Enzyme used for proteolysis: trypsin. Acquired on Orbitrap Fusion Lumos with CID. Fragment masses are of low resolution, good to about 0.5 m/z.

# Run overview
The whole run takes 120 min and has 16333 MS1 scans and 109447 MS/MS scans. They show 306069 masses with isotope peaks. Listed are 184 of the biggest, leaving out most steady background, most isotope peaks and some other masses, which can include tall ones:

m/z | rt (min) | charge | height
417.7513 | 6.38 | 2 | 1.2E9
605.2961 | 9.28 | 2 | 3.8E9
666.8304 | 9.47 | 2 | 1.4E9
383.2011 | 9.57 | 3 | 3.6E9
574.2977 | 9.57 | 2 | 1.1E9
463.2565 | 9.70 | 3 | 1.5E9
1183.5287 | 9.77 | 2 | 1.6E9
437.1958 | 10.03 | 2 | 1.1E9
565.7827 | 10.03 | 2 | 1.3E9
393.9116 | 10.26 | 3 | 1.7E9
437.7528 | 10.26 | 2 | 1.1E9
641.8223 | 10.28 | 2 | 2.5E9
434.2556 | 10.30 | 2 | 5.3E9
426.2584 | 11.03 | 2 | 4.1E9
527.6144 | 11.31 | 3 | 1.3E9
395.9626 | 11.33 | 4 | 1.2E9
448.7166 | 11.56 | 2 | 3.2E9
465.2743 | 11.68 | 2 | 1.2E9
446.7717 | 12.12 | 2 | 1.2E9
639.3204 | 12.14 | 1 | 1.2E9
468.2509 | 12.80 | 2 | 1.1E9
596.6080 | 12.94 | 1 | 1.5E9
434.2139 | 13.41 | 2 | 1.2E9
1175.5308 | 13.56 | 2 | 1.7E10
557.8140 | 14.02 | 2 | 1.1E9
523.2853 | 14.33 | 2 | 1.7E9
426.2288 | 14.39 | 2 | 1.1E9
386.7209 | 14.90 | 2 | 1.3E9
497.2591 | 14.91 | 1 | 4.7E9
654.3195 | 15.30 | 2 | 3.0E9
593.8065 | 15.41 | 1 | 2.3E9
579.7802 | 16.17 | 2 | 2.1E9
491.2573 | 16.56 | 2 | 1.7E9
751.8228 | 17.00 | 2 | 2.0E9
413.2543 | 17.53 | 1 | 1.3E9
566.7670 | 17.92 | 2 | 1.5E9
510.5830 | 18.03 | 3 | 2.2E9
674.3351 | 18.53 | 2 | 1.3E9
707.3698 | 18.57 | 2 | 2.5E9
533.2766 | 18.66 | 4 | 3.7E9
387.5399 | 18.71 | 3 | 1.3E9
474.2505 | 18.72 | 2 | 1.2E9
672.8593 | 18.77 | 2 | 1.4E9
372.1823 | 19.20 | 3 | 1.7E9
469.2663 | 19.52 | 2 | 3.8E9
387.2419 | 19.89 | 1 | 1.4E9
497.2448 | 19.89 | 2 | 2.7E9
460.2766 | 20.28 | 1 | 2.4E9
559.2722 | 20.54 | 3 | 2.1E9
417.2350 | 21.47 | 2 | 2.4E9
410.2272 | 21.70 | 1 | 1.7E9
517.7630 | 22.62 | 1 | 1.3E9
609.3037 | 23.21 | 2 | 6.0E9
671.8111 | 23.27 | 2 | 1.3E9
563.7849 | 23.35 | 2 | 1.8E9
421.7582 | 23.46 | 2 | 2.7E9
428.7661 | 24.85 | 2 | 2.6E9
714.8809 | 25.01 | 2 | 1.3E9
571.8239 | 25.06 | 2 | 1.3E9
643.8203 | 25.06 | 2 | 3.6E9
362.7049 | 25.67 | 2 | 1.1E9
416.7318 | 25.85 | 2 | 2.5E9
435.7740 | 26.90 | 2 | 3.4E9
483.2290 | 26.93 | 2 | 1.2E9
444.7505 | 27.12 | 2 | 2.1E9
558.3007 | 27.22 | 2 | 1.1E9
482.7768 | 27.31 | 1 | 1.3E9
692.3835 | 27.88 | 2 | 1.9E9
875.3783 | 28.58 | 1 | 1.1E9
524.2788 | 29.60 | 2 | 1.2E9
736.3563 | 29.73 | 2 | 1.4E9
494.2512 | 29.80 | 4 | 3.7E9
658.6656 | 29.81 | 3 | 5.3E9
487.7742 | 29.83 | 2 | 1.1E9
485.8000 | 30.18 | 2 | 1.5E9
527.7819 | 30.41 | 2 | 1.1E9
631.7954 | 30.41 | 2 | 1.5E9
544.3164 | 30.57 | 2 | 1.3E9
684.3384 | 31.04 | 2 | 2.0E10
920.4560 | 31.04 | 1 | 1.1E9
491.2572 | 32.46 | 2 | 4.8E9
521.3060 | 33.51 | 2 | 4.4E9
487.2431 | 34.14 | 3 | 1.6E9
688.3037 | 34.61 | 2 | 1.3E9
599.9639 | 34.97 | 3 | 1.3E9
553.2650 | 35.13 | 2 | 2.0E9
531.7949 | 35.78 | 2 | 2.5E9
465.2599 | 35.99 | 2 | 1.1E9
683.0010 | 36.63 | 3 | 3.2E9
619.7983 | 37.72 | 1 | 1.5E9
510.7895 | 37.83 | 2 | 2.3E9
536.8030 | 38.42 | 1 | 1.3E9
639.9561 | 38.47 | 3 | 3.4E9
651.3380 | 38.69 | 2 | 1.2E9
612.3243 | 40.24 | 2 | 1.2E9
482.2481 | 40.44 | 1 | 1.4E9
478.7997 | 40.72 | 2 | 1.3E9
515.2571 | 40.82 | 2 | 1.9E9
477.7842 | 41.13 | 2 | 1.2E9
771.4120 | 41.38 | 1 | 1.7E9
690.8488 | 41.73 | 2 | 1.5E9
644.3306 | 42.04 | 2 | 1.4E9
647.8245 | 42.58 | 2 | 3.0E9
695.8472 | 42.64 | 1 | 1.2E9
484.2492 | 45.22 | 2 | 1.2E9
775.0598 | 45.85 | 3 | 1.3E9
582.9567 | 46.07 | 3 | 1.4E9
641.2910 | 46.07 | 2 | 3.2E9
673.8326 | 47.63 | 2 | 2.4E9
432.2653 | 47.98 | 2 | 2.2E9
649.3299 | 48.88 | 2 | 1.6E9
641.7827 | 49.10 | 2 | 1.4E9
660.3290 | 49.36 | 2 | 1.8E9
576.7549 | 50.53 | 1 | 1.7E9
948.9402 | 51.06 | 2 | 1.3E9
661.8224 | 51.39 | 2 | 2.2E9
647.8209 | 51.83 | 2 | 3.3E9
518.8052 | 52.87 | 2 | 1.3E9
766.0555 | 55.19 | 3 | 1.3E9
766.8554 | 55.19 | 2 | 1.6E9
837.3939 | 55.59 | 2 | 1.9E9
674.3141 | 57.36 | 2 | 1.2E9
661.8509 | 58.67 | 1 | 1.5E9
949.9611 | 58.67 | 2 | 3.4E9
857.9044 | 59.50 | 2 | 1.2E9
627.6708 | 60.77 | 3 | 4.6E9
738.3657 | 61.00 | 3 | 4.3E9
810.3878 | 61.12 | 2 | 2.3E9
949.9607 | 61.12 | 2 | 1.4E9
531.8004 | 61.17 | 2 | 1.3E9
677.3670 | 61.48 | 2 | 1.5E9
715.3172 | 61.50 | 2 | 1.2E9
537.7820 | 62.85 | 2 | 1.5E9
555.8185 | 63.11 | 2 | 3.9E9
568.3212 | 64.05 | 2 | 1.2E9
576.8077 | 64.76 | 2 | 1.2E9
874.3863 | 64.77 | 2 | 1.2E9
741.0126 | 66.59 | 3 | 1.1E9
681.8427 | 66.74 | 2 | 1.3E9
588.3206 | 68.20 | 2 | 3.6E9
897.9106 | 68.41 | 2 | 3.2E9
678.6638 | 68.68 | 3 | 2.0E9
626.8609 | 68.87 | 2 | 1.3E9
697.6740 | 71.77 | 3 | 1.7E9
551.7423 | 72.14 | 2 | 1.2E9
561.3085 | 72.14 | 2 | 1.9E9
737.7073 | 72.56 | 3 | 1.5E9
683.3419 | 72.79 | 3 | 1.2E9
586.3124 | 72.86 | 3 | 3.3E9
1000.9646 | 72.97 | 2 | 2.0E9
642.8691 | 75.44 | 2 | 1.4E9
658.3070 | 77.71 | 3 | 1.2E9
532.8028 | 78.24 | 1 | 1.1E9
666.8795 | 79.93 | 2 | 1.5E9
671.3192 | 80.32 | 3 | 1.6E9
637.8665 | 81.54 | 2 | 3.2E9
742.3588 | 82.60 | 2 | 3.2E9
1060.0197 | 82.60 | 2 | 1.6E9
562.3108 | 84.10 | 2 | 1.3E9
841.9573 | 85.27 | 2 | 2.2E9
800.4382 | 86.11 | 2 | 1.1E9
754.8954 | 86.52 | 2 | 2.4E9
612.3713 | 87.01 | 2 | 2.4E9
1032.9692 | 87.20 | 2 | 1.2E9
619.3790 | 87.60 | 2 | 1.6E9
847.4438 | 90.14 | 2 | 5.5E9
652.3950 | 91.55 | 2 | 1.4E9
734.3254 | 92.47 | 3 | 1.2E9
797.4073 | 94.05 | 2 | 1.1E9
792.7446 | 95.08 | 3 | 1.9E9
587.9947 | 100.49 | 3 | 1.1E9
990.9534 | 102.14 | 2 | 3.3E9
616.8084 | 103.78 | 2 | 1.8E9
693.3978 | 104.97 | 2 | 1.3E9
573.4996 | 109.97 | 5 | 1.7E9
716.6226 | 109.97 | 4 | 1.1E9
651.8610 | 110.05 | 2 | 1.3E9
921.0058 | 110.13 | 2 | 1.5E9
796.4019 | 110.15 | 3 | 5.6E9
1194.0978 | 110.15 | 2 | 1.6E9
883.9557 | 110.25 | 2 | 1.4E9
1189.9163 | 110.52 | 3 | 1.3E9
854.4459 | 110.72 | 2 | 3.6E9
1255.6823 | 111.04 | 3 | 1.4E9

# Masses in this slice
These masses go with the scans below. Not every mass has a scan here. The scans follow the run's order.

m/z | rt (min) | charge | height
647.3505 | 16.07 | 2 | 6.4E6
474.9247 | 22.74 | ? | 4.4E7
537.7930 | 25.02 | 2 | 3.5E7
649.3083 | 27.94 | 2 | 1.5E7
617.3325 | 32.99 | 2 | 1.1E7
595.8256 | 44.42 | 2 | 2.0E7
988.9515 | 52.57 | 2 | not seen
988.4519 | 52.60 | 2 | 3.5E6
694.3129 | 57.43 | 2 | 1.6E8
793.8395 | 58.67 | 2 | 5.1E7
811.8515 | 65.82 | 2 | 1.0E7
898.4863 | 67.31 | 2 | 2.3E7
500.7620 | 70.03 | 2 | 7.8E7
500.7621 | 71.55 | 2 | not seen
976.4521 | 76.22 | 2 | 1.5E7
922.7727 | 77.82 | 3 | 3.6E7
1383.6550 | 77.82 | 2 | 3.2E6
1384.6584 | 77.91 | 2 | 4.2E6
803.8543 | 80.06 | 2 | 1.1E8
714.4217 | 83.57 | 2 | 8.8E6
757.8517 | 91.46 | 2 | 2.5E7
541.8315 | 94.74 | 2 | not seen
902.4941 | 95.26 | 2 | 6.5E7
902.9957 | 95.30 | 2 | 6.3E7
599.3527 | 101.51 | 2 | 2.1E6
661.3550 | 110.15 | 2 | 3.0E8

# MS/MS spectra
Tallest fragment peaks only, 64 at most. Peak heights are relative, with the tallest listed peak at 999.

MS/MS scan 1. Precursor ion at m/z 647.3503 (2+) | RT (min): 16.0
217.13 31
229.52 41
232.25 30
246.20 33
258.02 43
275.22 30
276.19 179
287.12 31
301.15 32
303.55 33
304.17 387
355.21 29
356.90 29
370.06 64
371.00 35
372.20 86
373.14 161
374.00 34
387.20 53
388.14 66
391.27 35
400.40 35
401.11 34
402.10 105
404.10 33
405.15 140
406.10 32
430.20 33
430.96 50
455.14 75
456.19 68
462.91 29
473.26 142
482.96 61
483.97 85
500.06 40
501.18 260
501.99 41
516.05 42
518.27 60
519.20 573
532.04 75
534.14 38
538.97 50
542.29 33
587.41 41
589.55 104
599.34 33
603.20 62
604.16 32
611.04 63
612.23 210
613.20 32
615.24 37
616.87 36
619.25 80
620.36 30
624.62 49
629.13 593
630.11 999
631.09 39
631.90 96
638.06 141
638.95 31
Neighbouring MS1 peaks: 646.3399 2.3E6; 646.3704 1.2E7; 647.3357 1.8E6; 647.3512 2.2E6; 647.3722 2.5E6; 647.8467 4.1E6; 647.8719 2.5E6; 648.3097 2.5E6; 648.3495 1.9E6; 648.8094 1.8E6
Rank 1: no reliable match

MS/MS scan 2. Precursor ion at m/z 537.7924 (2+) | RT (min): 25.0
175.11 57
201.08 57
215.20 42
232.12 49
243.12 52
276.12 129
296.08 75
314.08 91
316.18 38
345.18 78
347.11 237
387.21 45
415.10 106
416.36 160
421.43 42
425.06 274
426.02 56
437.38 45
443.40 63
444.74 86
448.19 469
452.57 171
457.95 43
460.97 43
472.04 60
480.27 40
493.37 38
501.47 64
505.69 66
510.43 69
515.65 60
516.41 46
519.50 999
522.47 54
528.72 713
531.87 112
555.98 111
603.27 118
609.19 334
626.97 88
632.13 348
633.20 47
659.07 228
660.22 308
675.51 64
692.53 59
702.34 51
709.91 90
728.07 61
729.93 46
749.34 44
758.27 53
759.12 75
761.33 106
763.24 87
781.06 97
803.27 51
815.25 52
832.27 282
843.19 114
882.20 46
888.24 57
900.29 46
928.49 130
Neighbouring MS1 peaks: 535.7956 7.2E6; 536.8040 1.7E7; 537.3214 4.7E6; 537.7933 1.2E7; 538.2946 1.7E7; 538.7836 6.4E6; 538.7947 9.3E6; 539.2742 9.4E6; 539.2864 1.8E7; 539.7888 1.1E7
Rank 1: EIAELATATR (0.99)
Peaks accounted for: y5 at 519.50, prec-H2O++ at 528.72, y4 at 448.19, y6 at 632.13, b6-H2O at 609.19, y8 at 832.27, b4-H2O at 425.06, y3 at 347.11, y9-NH3 at 928.49, y2 at 276.12, b5 at 555.98, a4 at 415.10, y7 at 761.33, b3 at 314.08, b3-H2O at 296.08, y1 at 175.11, b4-H2O isotope at 426.02, y8-NH3 at 815.25, b2 at 243.12, y6 isotope at 633.20, b9 at 900.29, a2 at 215.20

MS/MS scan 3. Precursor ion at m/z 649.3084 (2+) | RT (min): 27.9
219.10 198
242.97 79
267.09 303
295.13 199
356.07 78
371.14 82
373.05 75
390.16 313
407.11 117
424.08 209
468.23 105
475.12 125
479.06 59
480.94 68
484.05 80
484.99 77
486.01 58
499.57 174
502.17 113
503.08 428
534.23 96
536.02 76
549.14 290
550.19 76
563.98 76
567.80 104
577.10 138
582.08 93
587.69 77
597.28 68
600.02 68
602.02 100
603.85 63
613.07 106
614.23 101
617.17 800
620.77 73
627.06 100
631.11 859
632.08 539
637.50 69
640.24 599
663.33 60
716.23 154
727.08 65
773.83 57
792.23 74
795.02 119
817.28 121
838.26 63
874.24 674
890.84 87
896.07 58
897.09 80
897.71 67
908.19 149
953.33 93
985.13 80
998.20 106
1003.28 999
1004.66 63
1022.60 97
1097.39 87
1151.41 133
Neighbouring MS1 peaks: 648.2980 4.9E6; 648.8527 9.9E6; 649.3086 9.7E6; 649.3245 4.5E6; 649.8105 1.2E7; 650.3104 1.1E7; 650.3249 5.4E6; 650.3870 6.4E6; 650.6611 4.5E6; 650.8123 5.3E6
Rank 1: YMEGTNVLNEK (0.99)
Peaks accounted for: y9 at 1003.28, y8 at 874.24, prec-H2O++ at 640.24, y4 at 503.08, y3 at 390.16, a2 at 267.09, b3 at 424.08, b2 at 295.13, y6 at 716.23, b8 at 908.19, b10 at 1151.41, y7 at 817.28, b7 at 795.02, y9++ at 502.17, y10++ at 567.80, y5 at 602.02, b5 at 582.08, b5-H2O at 563.98, y3-NH3 at 373.05, b4 at 480.94

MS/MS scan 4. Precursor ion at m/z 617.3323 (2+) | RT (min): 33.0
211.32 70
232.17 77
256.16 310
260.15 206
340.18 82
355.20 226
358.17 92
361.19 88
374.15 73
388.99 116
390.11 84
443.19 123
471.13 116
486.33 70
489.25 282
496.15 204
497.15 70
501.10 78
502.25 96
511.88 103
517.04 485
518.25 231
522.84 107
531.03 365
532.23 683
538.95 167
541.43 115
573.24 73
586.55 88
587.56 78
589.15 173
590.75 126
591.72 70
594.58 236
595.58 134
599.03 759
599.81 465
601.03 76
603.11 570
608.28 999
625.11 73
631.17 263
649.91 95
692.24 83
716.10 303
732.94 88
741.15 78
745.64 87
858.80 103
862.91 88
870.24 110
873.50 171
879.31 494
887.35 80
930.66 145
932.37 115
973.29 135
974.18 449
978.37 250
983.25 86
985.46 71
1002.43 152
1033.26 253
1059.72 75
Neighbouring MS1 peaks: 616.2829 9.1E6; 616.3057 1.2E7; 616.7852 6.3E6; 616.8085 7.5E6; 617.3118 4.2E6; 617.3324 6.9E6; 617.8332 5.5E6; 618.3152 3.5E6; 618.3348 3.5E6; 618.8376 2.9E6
Rank 1: GVVVYLNQEGR (0.99)
Peaks accounted for: prec-H2O++ at 608.28, y5 at 603.11, y7 at 879.31, b3 at 256.16, y6 at 716.10, y4 at 489.25, b6 at 631.17, y8 at 978.37, b4 at 355.20, b8 at 873.50, b9 at 1002.43, y4-H2O at 471.13, y3 at 361.19, y2 at 232.17, b9-NH3 at 985.46

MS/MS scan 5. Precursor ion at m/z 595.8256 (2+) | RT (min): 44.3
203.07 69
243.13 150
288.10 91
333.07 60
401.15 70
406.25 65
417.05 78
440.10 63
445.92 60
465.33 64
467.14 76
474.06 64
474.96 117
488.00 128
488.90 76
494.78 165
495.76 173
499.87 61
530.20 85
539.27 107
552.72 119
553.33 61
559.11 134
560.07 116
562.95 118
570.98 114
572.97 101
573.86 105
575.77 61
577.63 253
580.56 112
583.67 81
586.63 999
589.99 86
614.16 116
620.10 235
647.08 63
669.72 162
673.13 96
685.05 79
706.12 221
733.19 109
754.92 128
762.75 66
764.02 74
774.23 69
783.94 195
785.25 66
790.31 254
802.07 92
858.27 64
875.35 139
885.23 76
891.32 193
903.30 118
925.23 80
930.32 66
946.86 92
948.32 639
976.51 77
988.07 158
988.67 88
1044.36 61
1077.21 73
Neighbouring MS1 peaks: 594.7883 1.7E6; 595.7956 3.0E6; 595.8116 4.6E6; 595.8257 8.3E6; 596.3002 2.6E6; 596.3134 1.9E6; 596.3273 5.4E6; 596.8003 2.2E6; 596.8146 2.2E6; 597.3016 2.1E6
Rank 1: IEGTGLGMAITK (0.95)
Peaks accounted for: prec-H2O++ at 586.63, y10 at 948.32, y8 at 790.31, y6 at 620.10, y9 at 891.32, b2 at 243.13, y5 at 562.95, b6 at 570.98, y7 at 733.19, y11++ at 539.27, b10-H2O at 925.23, y11 at 1077.21, b4 at 401.15, y10-H2O at 930.32, b5-H2O at 440.10, b11 at 1044.36

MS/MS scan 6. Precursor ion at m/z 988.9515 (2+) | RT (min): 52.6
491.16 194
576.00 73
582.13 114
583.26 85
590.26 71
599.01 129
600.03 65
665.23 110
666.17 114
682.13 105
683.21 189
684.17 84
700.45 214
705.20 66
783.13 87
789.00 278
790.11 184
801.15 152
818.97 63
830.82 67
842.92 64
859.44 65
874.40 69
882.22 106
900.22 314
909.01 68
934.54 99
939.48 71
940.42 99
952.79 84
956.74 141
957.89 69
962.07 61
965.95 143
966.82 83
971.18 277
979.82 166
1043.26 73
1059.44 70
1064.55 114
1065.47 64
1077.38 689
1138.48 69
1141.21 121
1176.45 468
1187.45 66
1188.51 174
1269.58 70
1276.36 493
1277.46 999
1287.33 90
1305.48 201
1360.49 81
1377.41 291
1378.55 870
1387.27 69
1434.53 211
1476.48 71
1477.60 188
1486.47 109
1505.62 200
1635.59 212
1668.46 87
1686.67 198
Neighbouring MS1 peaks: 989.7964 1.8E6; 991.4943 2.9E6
Rank 1: NNISAVTPDFQPDEESGR at M+1 (0.75); alternatively NNISAVTPDFQ(+0.98)PDEESGR (0.15)
The 1 Da shift has two readings: isotope or deamidation.
Peaks accounted for, taking the likeliest candidate: y11 at 1276.36, y8-NH3 at 900.22, y12 at 1377.41, y7 at 789.00, b7 at 700.45, b7-NH3 at 683.21, y7 isotope at 790.11, b6 at 599.01, b6-NH3 at 582.13, y9 at 1064.55, b7-H2O at 682.13, b7-NH3 isotope at 684.17, y12-NH3 at 1360.49, y13 at 1476.48, y10++ at 590.26, b10 at 1059.44, y16++ at 874.40, b11 at 1187.45, b6 isotope at 600.03, y9 isotope at 1065.47

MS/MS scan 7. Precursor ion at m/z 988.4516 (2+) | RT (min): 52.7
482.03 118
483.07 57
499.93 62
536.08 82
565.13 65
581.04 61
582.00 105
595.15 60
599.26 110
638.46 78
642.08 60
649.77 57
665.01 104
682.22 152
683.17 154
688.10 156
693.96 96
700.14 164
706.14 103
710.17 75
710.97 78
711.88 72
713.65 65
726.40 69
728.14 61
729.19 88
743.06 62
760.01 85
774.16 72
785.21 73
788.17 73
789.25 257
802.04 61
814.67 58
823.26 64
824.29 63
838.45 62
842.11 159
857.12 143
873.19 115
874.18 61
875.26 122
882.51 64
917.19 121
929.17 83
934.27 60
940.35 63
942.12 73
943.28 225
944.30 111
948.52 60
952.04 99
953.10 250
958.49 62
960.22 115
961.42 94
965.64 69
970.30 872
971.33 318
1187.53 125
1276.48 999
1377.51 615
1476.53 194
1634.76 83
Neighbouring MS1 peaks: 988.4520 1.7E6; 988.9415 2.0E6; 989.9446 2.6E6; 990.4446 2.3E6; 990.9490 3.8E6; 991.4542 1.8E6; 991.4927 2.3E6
Rank 1: NNISAVTPDFQPDEESGR (0.90)
Peaks accounted for: y11 at 1276.48, y12 at 1377.51, y7 at 789.25, y13 at 1476.53, b7 at 700.14, b7-NH3 at 683.17, b7-H2O at 682.22, b11 at 1187.53, y8 at 917.19, b5-H2O at 482.03, b6 at 599.26, y15 at 1634.76

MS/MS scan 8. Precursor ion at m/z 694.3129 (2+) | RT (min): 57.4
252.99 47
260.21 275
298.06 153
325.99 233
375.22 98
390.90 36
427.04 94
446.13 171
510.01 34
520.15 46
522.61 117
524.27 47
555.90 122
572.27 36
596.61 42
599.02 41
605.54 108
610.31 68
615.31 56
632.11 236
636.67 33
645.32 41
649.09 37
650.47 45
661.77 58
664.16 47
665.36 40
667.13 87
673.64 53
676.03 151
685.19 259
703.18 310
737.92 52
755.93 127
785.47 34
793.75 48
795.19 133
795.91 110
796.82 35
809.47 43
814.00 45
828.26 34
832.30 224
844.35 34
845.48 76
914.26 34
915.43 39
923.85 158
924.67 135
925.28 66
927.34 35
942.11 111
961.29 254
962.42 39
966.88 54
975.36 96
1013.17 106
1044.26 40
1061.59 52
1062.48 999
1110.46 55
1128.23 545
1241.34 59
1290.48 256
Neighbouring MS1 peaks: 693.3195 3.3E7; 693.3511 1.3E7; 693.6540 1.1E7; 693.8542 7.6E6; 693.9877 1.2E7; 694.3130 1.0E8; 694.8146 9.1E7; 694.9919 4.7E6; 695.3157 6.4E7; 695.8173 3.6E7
Rank 1: PC(+125.05)TEEAWADLK (0.99)
Peaks accounted for: y9 at 1062.48, b9 at 1128.23, y6 at 703.18, y2 at 260.21, y10 at 1290.48, y8 at 961.29, y5 at 632.11, b2 at 325.99, y7 at 832.30, y4 at 446.13, a2 at 298.06, b6 at 755.93, b4 at 555.90, y9-H2O++ at 522.61, b7 at 942.11, b8 at 1013.17, y3 at 375.22, b3 at 427.04, b5-H2O at 667.13, b10 at 1241.34, y5-NH3 at 615.31, b9-H2O at 1110.46, y9-H2O at 1044.26, y8 isotope at 962.42, a7 at 914.26

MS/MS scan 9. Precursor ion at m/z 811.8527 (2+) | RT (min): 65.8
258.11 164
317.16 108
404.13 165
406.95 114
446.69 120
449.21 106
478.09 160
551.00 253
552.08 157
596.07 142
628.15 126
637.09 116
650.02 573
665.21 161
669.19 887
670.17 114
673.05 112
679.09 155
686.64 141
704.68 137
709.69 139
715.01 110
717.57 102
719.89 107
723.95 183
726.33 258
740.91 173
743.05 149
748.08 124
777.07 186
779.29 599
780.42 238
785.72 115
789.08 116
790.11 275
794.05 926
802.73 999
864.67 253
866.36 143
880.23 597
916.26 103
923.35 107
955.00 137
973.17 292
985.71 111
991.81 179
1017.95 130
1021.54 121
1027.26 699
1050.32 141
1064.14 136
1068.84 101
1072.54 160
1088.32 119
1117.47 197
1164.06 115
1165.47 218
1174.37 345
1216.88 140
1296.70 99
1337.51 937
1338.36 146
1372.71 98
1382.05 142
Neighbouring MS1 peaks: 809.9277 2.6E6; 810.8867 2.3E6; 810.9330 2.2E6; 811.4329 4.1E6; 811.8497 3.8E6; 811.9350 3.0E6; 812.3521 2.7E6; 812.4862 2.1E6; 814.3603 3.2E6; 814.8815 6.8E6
Rank 1: WVYM(+15.99)FTEGDATMR (0.99)
Peaks accounted for: prec-H2O++ at 802.73, y11 at 1337.51, y11++ at 669.19, y9 at 1027.26, y7 at 779.29, y8 at 880.23, y6 at 650.02, y10 at 1174.37, b7 at 973.17, y7 isotope at 780.42, a2 at 258.11, y4 at 478.09, b5 at 743.05, y11 isotope at 1338.36, b4 at 596.07, y3 at 406.95, b3 at 449.21

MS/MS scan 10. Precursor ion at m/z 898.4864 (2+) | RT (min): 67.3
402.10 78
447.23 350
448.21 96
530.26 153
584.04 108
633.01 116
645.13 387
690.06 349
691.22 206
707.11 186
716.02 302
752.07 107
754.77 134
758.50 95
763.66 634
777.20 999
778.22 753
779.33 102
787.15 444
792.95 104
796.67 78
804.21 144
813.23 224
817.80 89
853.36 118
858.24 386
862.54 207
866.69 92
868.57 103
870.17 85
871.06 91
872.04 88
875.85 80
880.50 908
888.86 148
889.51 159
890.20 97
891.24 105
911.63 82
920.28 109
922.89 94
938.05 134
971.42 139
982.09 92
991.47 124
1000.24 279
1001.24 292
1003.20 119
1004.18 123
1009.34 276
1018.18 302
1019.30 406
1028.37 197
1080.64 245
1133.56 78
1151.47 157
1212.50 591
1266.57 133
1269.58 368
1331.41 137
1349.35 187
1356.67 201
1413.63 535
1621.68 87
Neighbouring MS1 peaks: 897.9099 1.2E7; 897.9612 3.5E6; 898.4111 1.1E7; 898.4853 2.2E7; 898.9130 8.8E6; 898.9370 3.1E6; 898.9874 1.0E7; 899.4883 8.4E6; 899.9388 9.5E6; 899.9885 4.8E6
Rank 1: VAVIGSGPSGLAAADQLNR (0.99)
Peaks accounted for: y16++ at 763.66, y12 at 1212.50, y15 at 1413.63, y7 at 787.15, y5 at 645.13, y8 at 858.24, y13 at 1269.58, y6 at 716.02, b12 at 1009.34, y17++ at 813.23, y14 at 1356.67, y10 at 1028.37, y15++ at 707.11, prec-H2O++ at 889.51, b14 at 1151.47, y4 at 530.26, y9 at 971.42, b15 at 1266.57, b12-H2O at 991.47, b11-H2O at 920.28, b7 at 584.04, b18 at 1621.68, y3 at 402.10, b14-H2O at 1133.56

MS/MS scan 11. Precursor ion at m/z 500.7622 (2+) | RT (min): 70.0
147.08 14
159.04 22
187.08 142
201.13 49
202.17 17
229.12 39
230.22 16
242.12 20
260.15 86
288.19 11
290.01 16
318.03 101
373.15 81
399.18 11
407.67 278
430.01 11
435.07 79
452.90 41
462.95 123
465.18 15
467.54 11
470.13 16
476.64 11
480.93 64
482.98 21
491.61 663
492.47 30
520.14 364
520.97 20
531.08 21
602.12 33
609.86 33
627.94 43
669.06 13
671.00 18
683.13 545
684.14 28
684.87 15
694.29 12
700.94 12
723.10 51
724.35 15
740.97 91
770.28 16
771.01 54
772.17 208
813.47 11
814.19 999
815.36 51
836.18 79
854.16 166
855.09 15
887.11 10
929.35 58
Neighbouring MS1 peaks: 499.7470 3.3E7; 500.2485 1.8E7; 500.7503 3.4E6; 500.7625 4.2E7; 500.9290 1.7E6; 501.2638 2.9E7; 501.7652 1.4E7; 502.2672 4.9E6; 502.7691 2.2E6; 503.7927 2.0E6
Rank 1: ADMYFILK (0.99)
Peaks accounted for: y6 at 814.19, prec-H2O++ at 491.61, y5 at 683.13, y4 at 520.14, y6++ at 407.67, b7 at 854.16, b2 at 187.08, b4-H2O at 462.95, b3 at 318.03, b6 at 740.97, y2 at 260.15, y3 at 373.15, b7-H2O at 836.18, b4 at 480.93, y7 at 929.35, b6-H2O at 723.10, y6 isotope at 815.36, b5 at 627.94, a4 at 452.90, b5-H2O at 609.86, y5 isotope at 684.14, a2 at 159.04, y4 isotope at 520.97, b7 isotope at 855.09

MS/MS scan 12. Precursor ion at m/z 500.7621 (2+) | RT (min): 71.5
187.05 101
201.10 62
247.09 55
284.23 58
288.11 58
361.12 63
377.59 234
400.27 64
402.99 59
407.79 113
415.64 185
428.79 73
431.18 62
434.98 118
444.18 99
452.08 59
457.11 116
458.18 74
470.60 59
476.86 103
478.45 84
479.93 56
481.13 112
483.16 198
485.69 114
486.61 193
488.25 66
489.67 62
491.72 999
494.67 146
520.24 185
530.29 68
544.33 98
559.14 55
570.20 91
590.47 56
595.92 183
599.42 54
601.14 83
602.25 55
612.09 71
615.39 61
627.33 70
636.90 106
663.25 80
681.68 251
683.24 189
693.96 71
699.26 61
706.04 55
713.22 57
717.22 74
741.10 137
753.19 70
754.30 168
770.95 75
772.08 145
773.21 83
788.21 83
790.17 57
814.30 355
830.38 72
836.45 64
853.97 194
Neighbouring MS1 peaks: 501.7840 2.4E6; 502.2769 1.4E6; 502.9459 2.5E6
The same precursor as scan 11, but 2 min later. The peaks in common include scan 11's b2, b4, b6, y4, y5, y6 and y6++.
Rank 1: ADMYFILK (0.95)
Peaks accounted for: prec-H2O++ at 491.72, y6 at 814.30, y5 at 683.24, y4 at 520.24, b6 at 741.10, y6++ at 407.79, b4 at 481.13, b2 at 187.05, a6 at 713.22

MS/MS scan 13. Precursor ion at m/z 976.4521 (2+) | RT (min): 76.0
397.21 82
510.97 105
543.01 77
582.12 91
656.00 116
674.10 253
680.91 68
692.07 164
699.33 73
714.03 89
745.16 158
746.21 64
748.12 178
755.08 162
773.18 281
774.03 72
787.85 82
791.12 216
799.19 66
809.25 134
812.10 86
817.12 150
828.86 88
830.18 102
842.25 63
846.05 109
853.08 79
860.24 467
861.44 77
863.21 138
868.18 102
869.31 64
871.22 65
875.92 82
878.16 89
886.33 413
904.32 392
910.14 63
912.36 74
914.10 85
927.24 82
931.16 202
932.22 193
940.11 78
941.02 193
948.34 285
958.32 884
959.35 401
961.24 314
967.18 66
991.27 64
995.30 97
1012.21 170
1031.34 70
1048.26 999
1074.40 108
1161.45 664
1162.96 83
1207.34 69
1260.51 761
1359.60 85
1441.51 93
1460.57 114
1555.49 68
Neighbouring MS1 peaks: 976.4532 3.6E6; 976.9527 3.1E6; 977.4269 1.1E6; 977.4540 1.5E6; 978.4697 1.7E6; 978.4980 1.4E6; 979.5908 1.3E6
Rank 1: SSDAMTVVLSTDYANSYK (0.99)
Peaks accounted for: y9 at 1048.26, y11 at 1260.51, y10 at 1161.45, y7 at 860.24, b9-H2O at 886.33, b9 at 904.32, y8 at 961.24, b8-H2O at 773.18, b7-H2O at 674.10, b8 at 791.12, b7 at 692.07, y6 at 745.16, y13 at 1460.57, b11-H2O at 1074.40, y4 at 510.97, b14 at 1441.51, y5 at 582.12, y12 at 1359.60, y3 at 397.21, y7 isotope at 861.44, b8-H2O isotope at 774.03, y9-NH3 at 1031.34, b12 at 1207.34, b15 at 1555.49, prec-H2O++ at 967.18, b10 at 991.27, y6 isotope at 746.21, y7-H2O at 842.25

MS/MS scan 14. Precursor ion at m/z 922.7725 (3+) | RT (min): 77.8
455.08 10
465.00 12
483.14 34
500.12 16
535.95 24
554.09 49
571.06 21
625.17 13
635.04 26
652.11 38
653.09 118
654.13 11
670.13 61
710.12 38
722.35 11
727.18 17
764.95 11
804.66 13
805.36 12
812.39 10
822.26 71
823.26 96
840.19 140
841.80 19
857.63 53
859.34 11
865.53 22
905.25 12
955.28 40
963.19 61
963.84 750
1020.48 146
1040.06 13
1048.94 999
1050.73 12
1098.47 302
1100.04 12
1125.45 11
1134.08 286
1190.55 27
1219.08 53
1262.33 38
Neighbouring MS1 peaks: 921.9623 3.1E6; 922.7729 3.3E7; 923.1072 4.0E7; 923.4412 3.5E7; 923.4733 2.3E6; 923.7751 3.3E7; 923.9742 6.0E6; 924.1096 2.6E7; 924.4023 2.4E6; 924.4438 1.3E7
Rank 1: GNASGLAVGLPDGQMGNSEVGHLNMGAGR (0.90)
Peaks accounted for: y21++ at 1048.94, y19++ at 963.84, y22++ at 1098.47, y23++ at 1134.08, y20++ at 1020.48, b10 at 840.19, b8-NH3 at 653.09, b10-NH3 at 823.26, b10-H2O at 822.26, b8 at 670.13, y25++ at 1219.08, y17++ at 857.63, b7-NH3 at 554.09, b8-H2O at 652.11, b9-NH3 at 710.12, y26++ at 1262.33, b6-NH3 at 483.14, y24++ at 1190.55, b7 at 571.06, b8-NH3 isotope at 654.13

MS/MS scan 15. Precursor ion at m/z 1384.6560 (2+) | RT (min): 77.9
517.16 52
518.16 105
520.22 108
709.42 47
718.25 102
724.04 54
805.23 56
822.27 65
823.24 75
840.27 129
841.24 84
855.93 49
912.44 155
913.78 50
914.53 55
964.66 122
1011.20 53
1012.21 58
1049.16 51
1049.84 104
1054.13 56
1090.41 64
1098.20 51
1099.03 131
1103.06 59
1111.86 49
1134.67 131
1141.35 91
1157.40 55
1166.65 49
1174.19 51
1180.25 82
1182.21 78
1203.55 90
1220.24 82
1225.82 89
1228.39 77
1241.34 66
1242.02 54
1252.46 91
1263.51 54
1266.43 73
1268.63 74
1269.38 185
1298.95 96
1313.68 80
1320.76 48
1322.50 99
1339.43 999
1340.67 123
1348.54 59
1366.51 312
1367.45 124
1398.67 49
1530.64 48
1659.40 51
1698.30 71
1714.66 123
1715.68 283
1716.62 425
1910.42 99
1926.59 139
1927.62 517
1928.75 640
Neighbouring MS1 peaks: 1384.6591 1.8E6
Rank 1: GNASGLAVGLPDGQMGN(+0.98)SEVGHLNMGAGR at M+1 (0.30); alternatively GNASGLAVGLPDGQ(+0.98)MGNSEVGHLNMGAGR at M+1 (0.30); alternatively GNASGLAVGLPDGQMGNSEVGHLN(+0.98)MGAGR at M+1 (0.25)
Peaks accounted for, taking the likeliest candidate: y19 isotope at 1928.75, y19 at 1927.62, y17 at 1715.68, y9 at 912.44, y22++ at 1099.03, y23++ at 1134.67, b10 at 840.27, y19++ at 964.66, y21++ at 1049.84, y7 at 718.25, y27++ at 1298.95, b10 isotope at 841.24, b10-NH3 at 823.24, b27++ at 1268.63, b10-H2O at 822.27, y15 at 1530.64, b9-H2O at 709.42

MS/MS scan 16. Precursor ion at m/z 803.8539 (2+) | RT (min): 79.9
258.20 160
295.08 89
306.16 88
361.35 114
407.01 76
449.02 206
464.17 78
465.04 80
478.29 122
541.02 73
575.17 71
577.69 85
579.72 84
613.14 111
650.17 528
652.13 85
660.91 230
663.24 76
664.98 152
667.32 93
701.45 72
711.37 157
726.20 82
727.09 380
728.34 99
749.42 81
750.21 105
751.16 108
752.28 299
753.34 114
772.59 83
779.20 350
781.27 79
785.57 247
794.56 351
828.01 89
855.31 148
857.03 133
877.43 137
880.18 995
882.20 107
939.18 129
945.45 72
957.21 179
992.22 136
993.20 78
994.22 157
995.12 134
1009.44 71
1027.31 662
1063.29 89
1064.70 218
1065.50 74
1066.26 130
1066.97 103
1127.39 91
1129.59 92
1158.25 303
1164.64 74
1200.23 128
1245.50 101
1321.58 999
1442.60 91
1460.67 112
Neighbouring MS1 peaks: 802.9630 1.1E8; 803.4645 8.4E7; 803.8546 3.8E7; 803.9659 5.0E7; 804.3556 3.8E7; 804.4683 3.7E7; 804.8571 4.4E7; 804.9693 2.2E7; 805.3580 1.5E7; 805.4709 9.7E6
Against scan 9, the neutral mass is about 16.00 Da lighter. The peaks in common include scan 9's b3, y3, y6, y7, y8 and y9. Shifted by that mass: that scan's b5 to 727.09, b7 to 957.21, y10 to 1158.25, y11 to 1321.58.
Rank 1: WVYMFTEGDATMR (0.99)
Peaks accounted for: y11 at 1321.58, y8 at 880.18, y9 at 1027.31, y6 at 650.17, b5 at 727.09, prec-H2O++ at 794.56, y7 at 779.20, y10 at 1158.25, b3 at 449.02, b7 at 957.21, b7-H2O at 939.18, b10 at 1200.23, y11-H2O++ at 652.13, y10++ at 579.72, y3 at 407.01, y5-H2O at 575.17, y9-H2O at 1009.44

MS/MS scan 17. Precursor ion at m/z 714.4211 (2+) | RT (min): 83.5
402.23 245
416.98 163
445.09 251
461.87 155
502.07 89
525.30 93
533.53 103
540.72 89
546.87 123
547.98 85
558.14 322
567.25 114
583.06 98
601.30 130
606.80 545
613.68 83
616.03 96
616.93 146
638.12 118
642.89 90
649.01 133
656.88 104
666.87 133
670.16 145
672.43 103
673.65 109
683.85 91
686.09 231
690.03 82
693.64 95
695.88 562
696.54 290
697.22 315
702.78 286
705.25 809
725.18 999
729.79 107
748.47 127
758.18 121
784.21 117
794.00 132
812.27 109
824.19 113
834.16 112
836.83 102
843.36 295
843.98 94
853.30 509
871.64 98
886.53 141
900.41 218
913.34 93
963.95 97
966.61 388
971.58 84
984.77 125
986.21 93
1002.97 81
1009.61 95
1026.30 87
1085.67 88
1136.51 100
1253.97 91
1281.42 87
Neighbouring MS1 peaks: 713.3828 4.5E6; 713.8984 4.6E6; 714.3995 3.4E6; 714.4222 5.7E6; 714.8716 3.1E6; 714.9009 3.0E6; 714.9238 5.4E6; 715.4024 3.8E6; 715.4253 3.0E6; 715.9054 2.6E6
Rank 1: QYGILQPLIVQR (0.95)
Peaks accounted for: y6 at 725.18, prec-H2O++ at 705.25, y7 at 853.30, y8 at 966.61, b5-NH3 at 558.14, b4-NH3 at 445.09, y3 at 402.23, b6-NH3 at 686.09, b4 at 461.87, y10 at 1136.51, b8 at 913.34, b9 at 1026.30

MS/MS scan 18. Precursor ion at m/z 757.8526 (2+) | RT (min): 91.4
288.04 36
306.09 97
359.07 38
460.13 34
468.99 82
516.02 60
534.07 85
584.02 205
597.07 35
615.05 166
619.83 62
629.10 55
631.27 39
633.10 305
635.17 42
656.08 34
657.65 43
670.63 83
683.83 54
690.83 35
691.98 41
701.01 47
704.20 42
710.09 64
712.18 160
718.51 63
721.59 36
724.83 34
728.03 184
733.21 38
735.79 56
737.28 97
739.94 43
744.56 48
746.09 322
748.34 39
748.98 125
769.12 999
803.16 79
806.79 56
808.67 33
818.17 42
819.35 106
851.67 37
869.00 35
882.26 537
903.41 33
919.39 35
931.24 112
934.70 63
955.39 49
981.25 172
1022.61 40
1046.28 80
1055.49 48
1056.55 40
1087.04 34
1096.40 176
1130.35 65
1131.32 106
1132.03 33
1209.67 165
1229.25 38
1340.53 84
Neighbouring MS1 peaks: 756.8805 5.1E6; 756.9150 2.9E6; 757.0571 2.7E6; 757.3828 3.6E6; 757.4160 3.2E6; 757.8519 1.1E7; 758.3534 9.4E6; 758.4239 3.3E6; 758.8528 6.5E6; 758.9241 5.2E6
Rank 1: SSMLDVLGQDYMR (0.99)
Peaks accounted for: y6 at 769.12, y7 at 882.26, b7 at 746.09, b6 at 633.10, y4 at 584.02, b7-H2O at 728.03, y9 at 1096.40, y8 at 981.25, b6-H2O at 615.05, y10 or b11 at 1209.67, y5 at 712.18, prec-H2O++ at 748.98, b9 at 931.24, y2 or b3 at 306.09, b5 at 534.07, y11 or b12 at 1340.53, y11++ at 670.63, y3 at 468.99, b10 at 1046.28, b8 at 803.16, b5-H2O at 516.02, a9 at 903.41

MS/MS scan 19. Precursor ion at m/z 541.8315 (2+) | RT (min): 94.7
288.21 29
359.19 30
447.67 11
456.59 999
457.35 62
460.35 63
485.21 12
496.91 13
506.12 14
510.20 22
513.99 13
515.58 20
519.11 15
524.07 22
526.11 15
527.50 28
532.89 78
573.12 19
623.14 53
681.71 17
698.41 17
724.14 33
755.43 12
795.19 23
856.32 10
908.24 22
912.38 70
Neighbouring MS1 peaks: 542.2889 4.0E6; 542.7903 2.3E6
Rank 1: GIPELLTALR (0.99)
Peaks accounted for: y8++ at 456.59, prec-H2O++ at 532.89, y8 at 912.38, y4 at 460.35, b6 at 623.14, b7 at 724.14, y3 at 359.19, y2 at 288.21, b8 at 795.19, b9 at 908.24, b5 at 510.20

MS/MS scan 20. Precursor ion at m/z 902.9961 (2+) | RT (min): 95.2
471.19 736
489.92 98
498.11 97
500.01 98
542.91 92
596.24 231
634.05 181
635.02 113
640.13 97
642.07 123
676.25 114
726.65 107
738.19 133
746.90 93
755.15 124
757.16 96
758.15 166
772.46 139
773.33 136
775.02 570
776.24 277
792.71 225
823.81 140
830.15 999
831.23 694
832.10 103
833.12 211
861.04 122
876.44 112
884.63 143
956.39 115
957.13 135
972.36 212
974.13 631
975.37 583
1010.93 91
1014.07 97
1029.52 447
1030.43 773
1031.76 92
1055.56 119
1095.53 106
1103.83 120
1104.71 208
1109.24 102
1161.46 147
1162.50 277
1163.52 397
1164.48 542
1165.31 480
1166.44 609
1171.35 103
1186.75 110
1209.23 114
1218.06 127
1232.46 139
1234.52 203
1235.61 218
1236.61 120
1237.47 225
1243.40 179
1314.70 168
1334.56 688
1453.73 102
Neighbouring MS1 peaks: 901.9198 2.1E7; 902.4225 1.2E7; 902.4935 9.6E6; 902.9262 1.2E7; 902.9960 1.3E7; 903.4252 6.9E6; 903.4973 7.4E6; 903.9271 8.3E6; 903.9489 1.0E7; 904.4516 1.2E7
Rank 1: MLFVAGGVGAAPVYPQVK at M+1 (0.45)
Peaks accounted for: y7 at 830.15, y4 at 471.19, b11 at 974.13, b8 at 775.02, y10 at 1029.52, y9 at 972.36, y5 at 634.05, b7 at 676.25, b8-H2O at 757.16

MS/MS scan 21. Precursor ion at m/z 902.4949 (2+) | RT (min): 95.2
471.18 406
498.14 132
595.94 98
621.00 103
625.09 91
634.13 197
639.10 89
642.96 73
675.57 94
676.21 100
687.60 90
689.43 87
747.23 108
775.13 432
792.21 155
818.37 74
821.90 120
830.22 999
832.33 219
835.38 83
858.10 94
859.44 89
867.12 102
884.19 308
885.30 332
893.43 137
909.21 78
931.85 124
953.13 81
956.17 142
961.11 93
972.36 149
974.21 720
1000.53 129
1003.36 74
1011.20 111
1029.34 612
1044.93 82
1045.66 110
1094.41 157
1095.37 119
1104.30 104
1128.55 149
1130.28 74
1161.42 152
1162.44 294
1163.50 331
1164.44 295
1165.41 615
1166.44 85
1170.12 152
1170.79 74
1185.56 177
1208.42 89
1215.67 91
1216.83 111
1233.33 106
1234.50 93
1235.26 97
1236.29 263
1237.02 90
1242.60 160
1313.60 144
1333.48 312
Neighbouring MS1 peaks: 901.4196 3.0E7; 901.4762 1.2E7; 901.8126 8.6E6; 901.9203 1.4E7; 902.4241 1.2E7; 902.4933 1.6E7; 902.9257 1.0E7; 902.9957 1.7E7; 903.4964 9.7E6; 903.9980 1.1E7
Rank 1: MLFVAGGVGAAPVYPQVK (0.99)
Peaks accounted for: y7 at 830.22, b11 at 974.21, y10 at 1029.34, b8 at 775.13, y4 at 471.18, b10-H2O at 885.30, b14 at 1333.48, b9 at 832.33, y5 at 634.13, y12 at 1185.56, y13 at 1242.60, y9 at 972.36, y11 at 1128.55, y14 at 1313.60, prec-H2O++ at 893.43, a8 at 747.23, b7 at 676.21

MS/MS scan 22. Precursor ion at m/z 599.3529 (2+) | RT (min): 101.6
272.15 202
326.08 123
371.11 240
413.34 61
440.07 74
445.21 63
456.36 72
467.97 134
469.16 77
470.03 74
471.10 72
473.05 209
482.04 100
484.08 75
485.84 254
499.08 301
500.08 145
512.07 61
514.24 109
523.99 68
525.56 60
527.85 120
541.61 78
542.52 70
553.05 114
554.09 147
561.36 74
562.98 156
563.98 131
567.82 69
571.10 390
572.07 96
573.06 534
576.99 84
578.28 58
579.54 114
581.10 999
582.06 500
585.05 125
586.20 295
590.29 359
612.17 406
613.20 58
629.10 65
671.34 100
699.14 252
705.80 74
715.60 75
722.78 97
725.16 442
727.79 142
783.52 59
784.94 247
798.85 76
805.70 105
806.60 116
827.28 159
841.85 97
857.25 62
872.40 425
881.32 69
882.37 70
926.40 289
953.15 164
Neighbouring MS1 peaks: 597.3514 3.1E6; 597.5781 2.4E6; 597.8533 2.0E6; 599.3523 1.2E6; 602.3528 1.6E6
Rank 1: DPIFILQVPR (0.99)
Peaks accounted for: y6 at 725.16, y7 at 872.40, y5 at 612.17, prec-H2O++ at 590.29, y4 at 499.08, b5 at 586.20, b8 at 926.40, b6 at 699.14, y3 at 371.11, b4 at 473.05, y2 at 272.15, b7 at 827.28, b3 at 326.08, a4 at 445.21, y5 isotope at 613.20

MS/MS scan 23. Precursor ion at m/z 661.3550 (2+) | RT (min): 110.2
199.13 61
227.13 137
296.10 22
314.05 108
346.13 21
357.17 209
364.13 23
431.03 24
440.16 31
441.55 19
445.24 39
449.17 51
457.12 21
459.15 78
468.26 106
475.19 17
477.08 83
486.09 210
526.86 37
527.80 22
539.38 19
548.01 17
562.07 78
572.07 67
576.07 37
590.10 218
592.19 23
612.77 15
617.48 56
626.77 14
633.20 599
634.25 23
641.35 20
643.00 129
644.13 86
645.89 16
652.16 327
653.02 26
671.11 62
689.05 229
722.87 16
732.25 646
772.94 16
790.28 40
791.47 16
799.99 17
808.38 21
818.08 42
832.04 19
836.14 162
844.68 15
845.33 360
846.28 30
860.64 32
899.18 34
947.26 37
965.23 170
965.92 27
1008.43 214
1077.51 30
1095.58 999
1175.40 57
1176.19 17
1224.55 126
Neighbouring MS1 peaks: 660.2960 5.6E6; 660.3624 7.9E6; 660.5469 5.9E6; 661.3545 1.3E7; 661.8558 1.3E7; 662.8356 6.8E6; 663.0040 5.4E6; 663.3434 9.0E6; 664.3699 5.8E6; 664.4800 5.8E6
Rank 1: PESYLVFEPLK (0.99)
Peaks accounted for: y9 at 1095.58, y6 at 732.25, y5 at 633.20, y7 at 845.33, prec-H2O++ at 652.16, b6 at 689.05, b5 at 590.10, y8 at 1008.43, y4 at 486.09, y3 at 357.17, b8 at 965.23, b7 at 836.14, b2 at 227.13, y10 at 1224.55, b3 at 314.05, y4-H2O at 468.26, b4 at 477.08, a5 at 562.07, b4-H2O at 459.15, b5-H2O at 572.07, b6-H2O at 671.11, a2 at 199.13, b10 at 1175.40, a4 at 449.17, b8-H2O at 947.26, y9-H2O at 1077.51, y7 isotope at 846.28, y5 isotope at 634.25, b3-H2O at 296.10

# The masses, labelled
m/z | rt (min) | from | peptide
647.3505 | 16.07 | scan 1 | unknown
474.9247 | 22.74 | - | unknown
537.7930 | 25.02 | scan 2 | EIAELATATR
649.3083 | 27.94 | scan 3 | YMEGTNVLNEK
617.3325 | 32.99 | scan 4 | GVVVYLNQEGR
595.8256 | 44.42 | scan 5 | IEGTGLGMAITK
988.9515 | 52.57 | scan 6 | NNISAVTPDFQPDEESGR at M+1 (uncertain)
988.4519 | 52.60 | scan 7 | NNISAVTPDFQPDEESGR
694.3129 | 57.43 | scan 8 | PC(+125.05)TEEAWADLK
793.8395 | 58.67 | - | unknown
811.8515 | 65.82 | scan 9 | WVYM(+15.99)FTEGDATMR
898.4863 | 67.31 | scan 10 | VAVIGSGPSGLAAADQLNR
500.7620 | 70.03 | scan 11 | ADMYFILK
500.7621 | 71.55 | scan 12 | ADMYFILK
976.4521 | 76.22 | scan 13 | SSDAMTVVLSTDYANSYK
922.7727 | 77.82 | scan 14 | GNASGLAVGLPDGQMGNSEVGHLNMGAGR
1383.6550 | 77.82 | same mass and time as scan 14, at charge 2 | GNASGLAVGLPDGQMGNSEVGHLNMGAGR
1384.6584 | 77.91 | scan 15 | GNASGLAVGLPDGQMGN(+0.98)SEVGHLNMGAGR at M+1 (uncertain)
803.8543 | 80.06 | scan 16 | WVYMFTEGDATMR
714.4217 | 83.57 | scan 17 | QYGILQPLIVQR
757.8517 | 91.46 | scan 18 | SSMLDVLGQDYMR
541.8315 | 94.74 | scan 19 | GIPELLTALR
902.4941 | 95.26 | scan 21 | MLFVAGGVGAAPVYPQVK
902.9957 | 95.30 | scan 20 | MLFVAGGVGAAPVYPQVK at M+1 (only a guess)
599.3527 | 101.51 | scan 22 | DPIFILQVPR
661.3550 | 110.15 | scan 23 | PESYLVFEPLK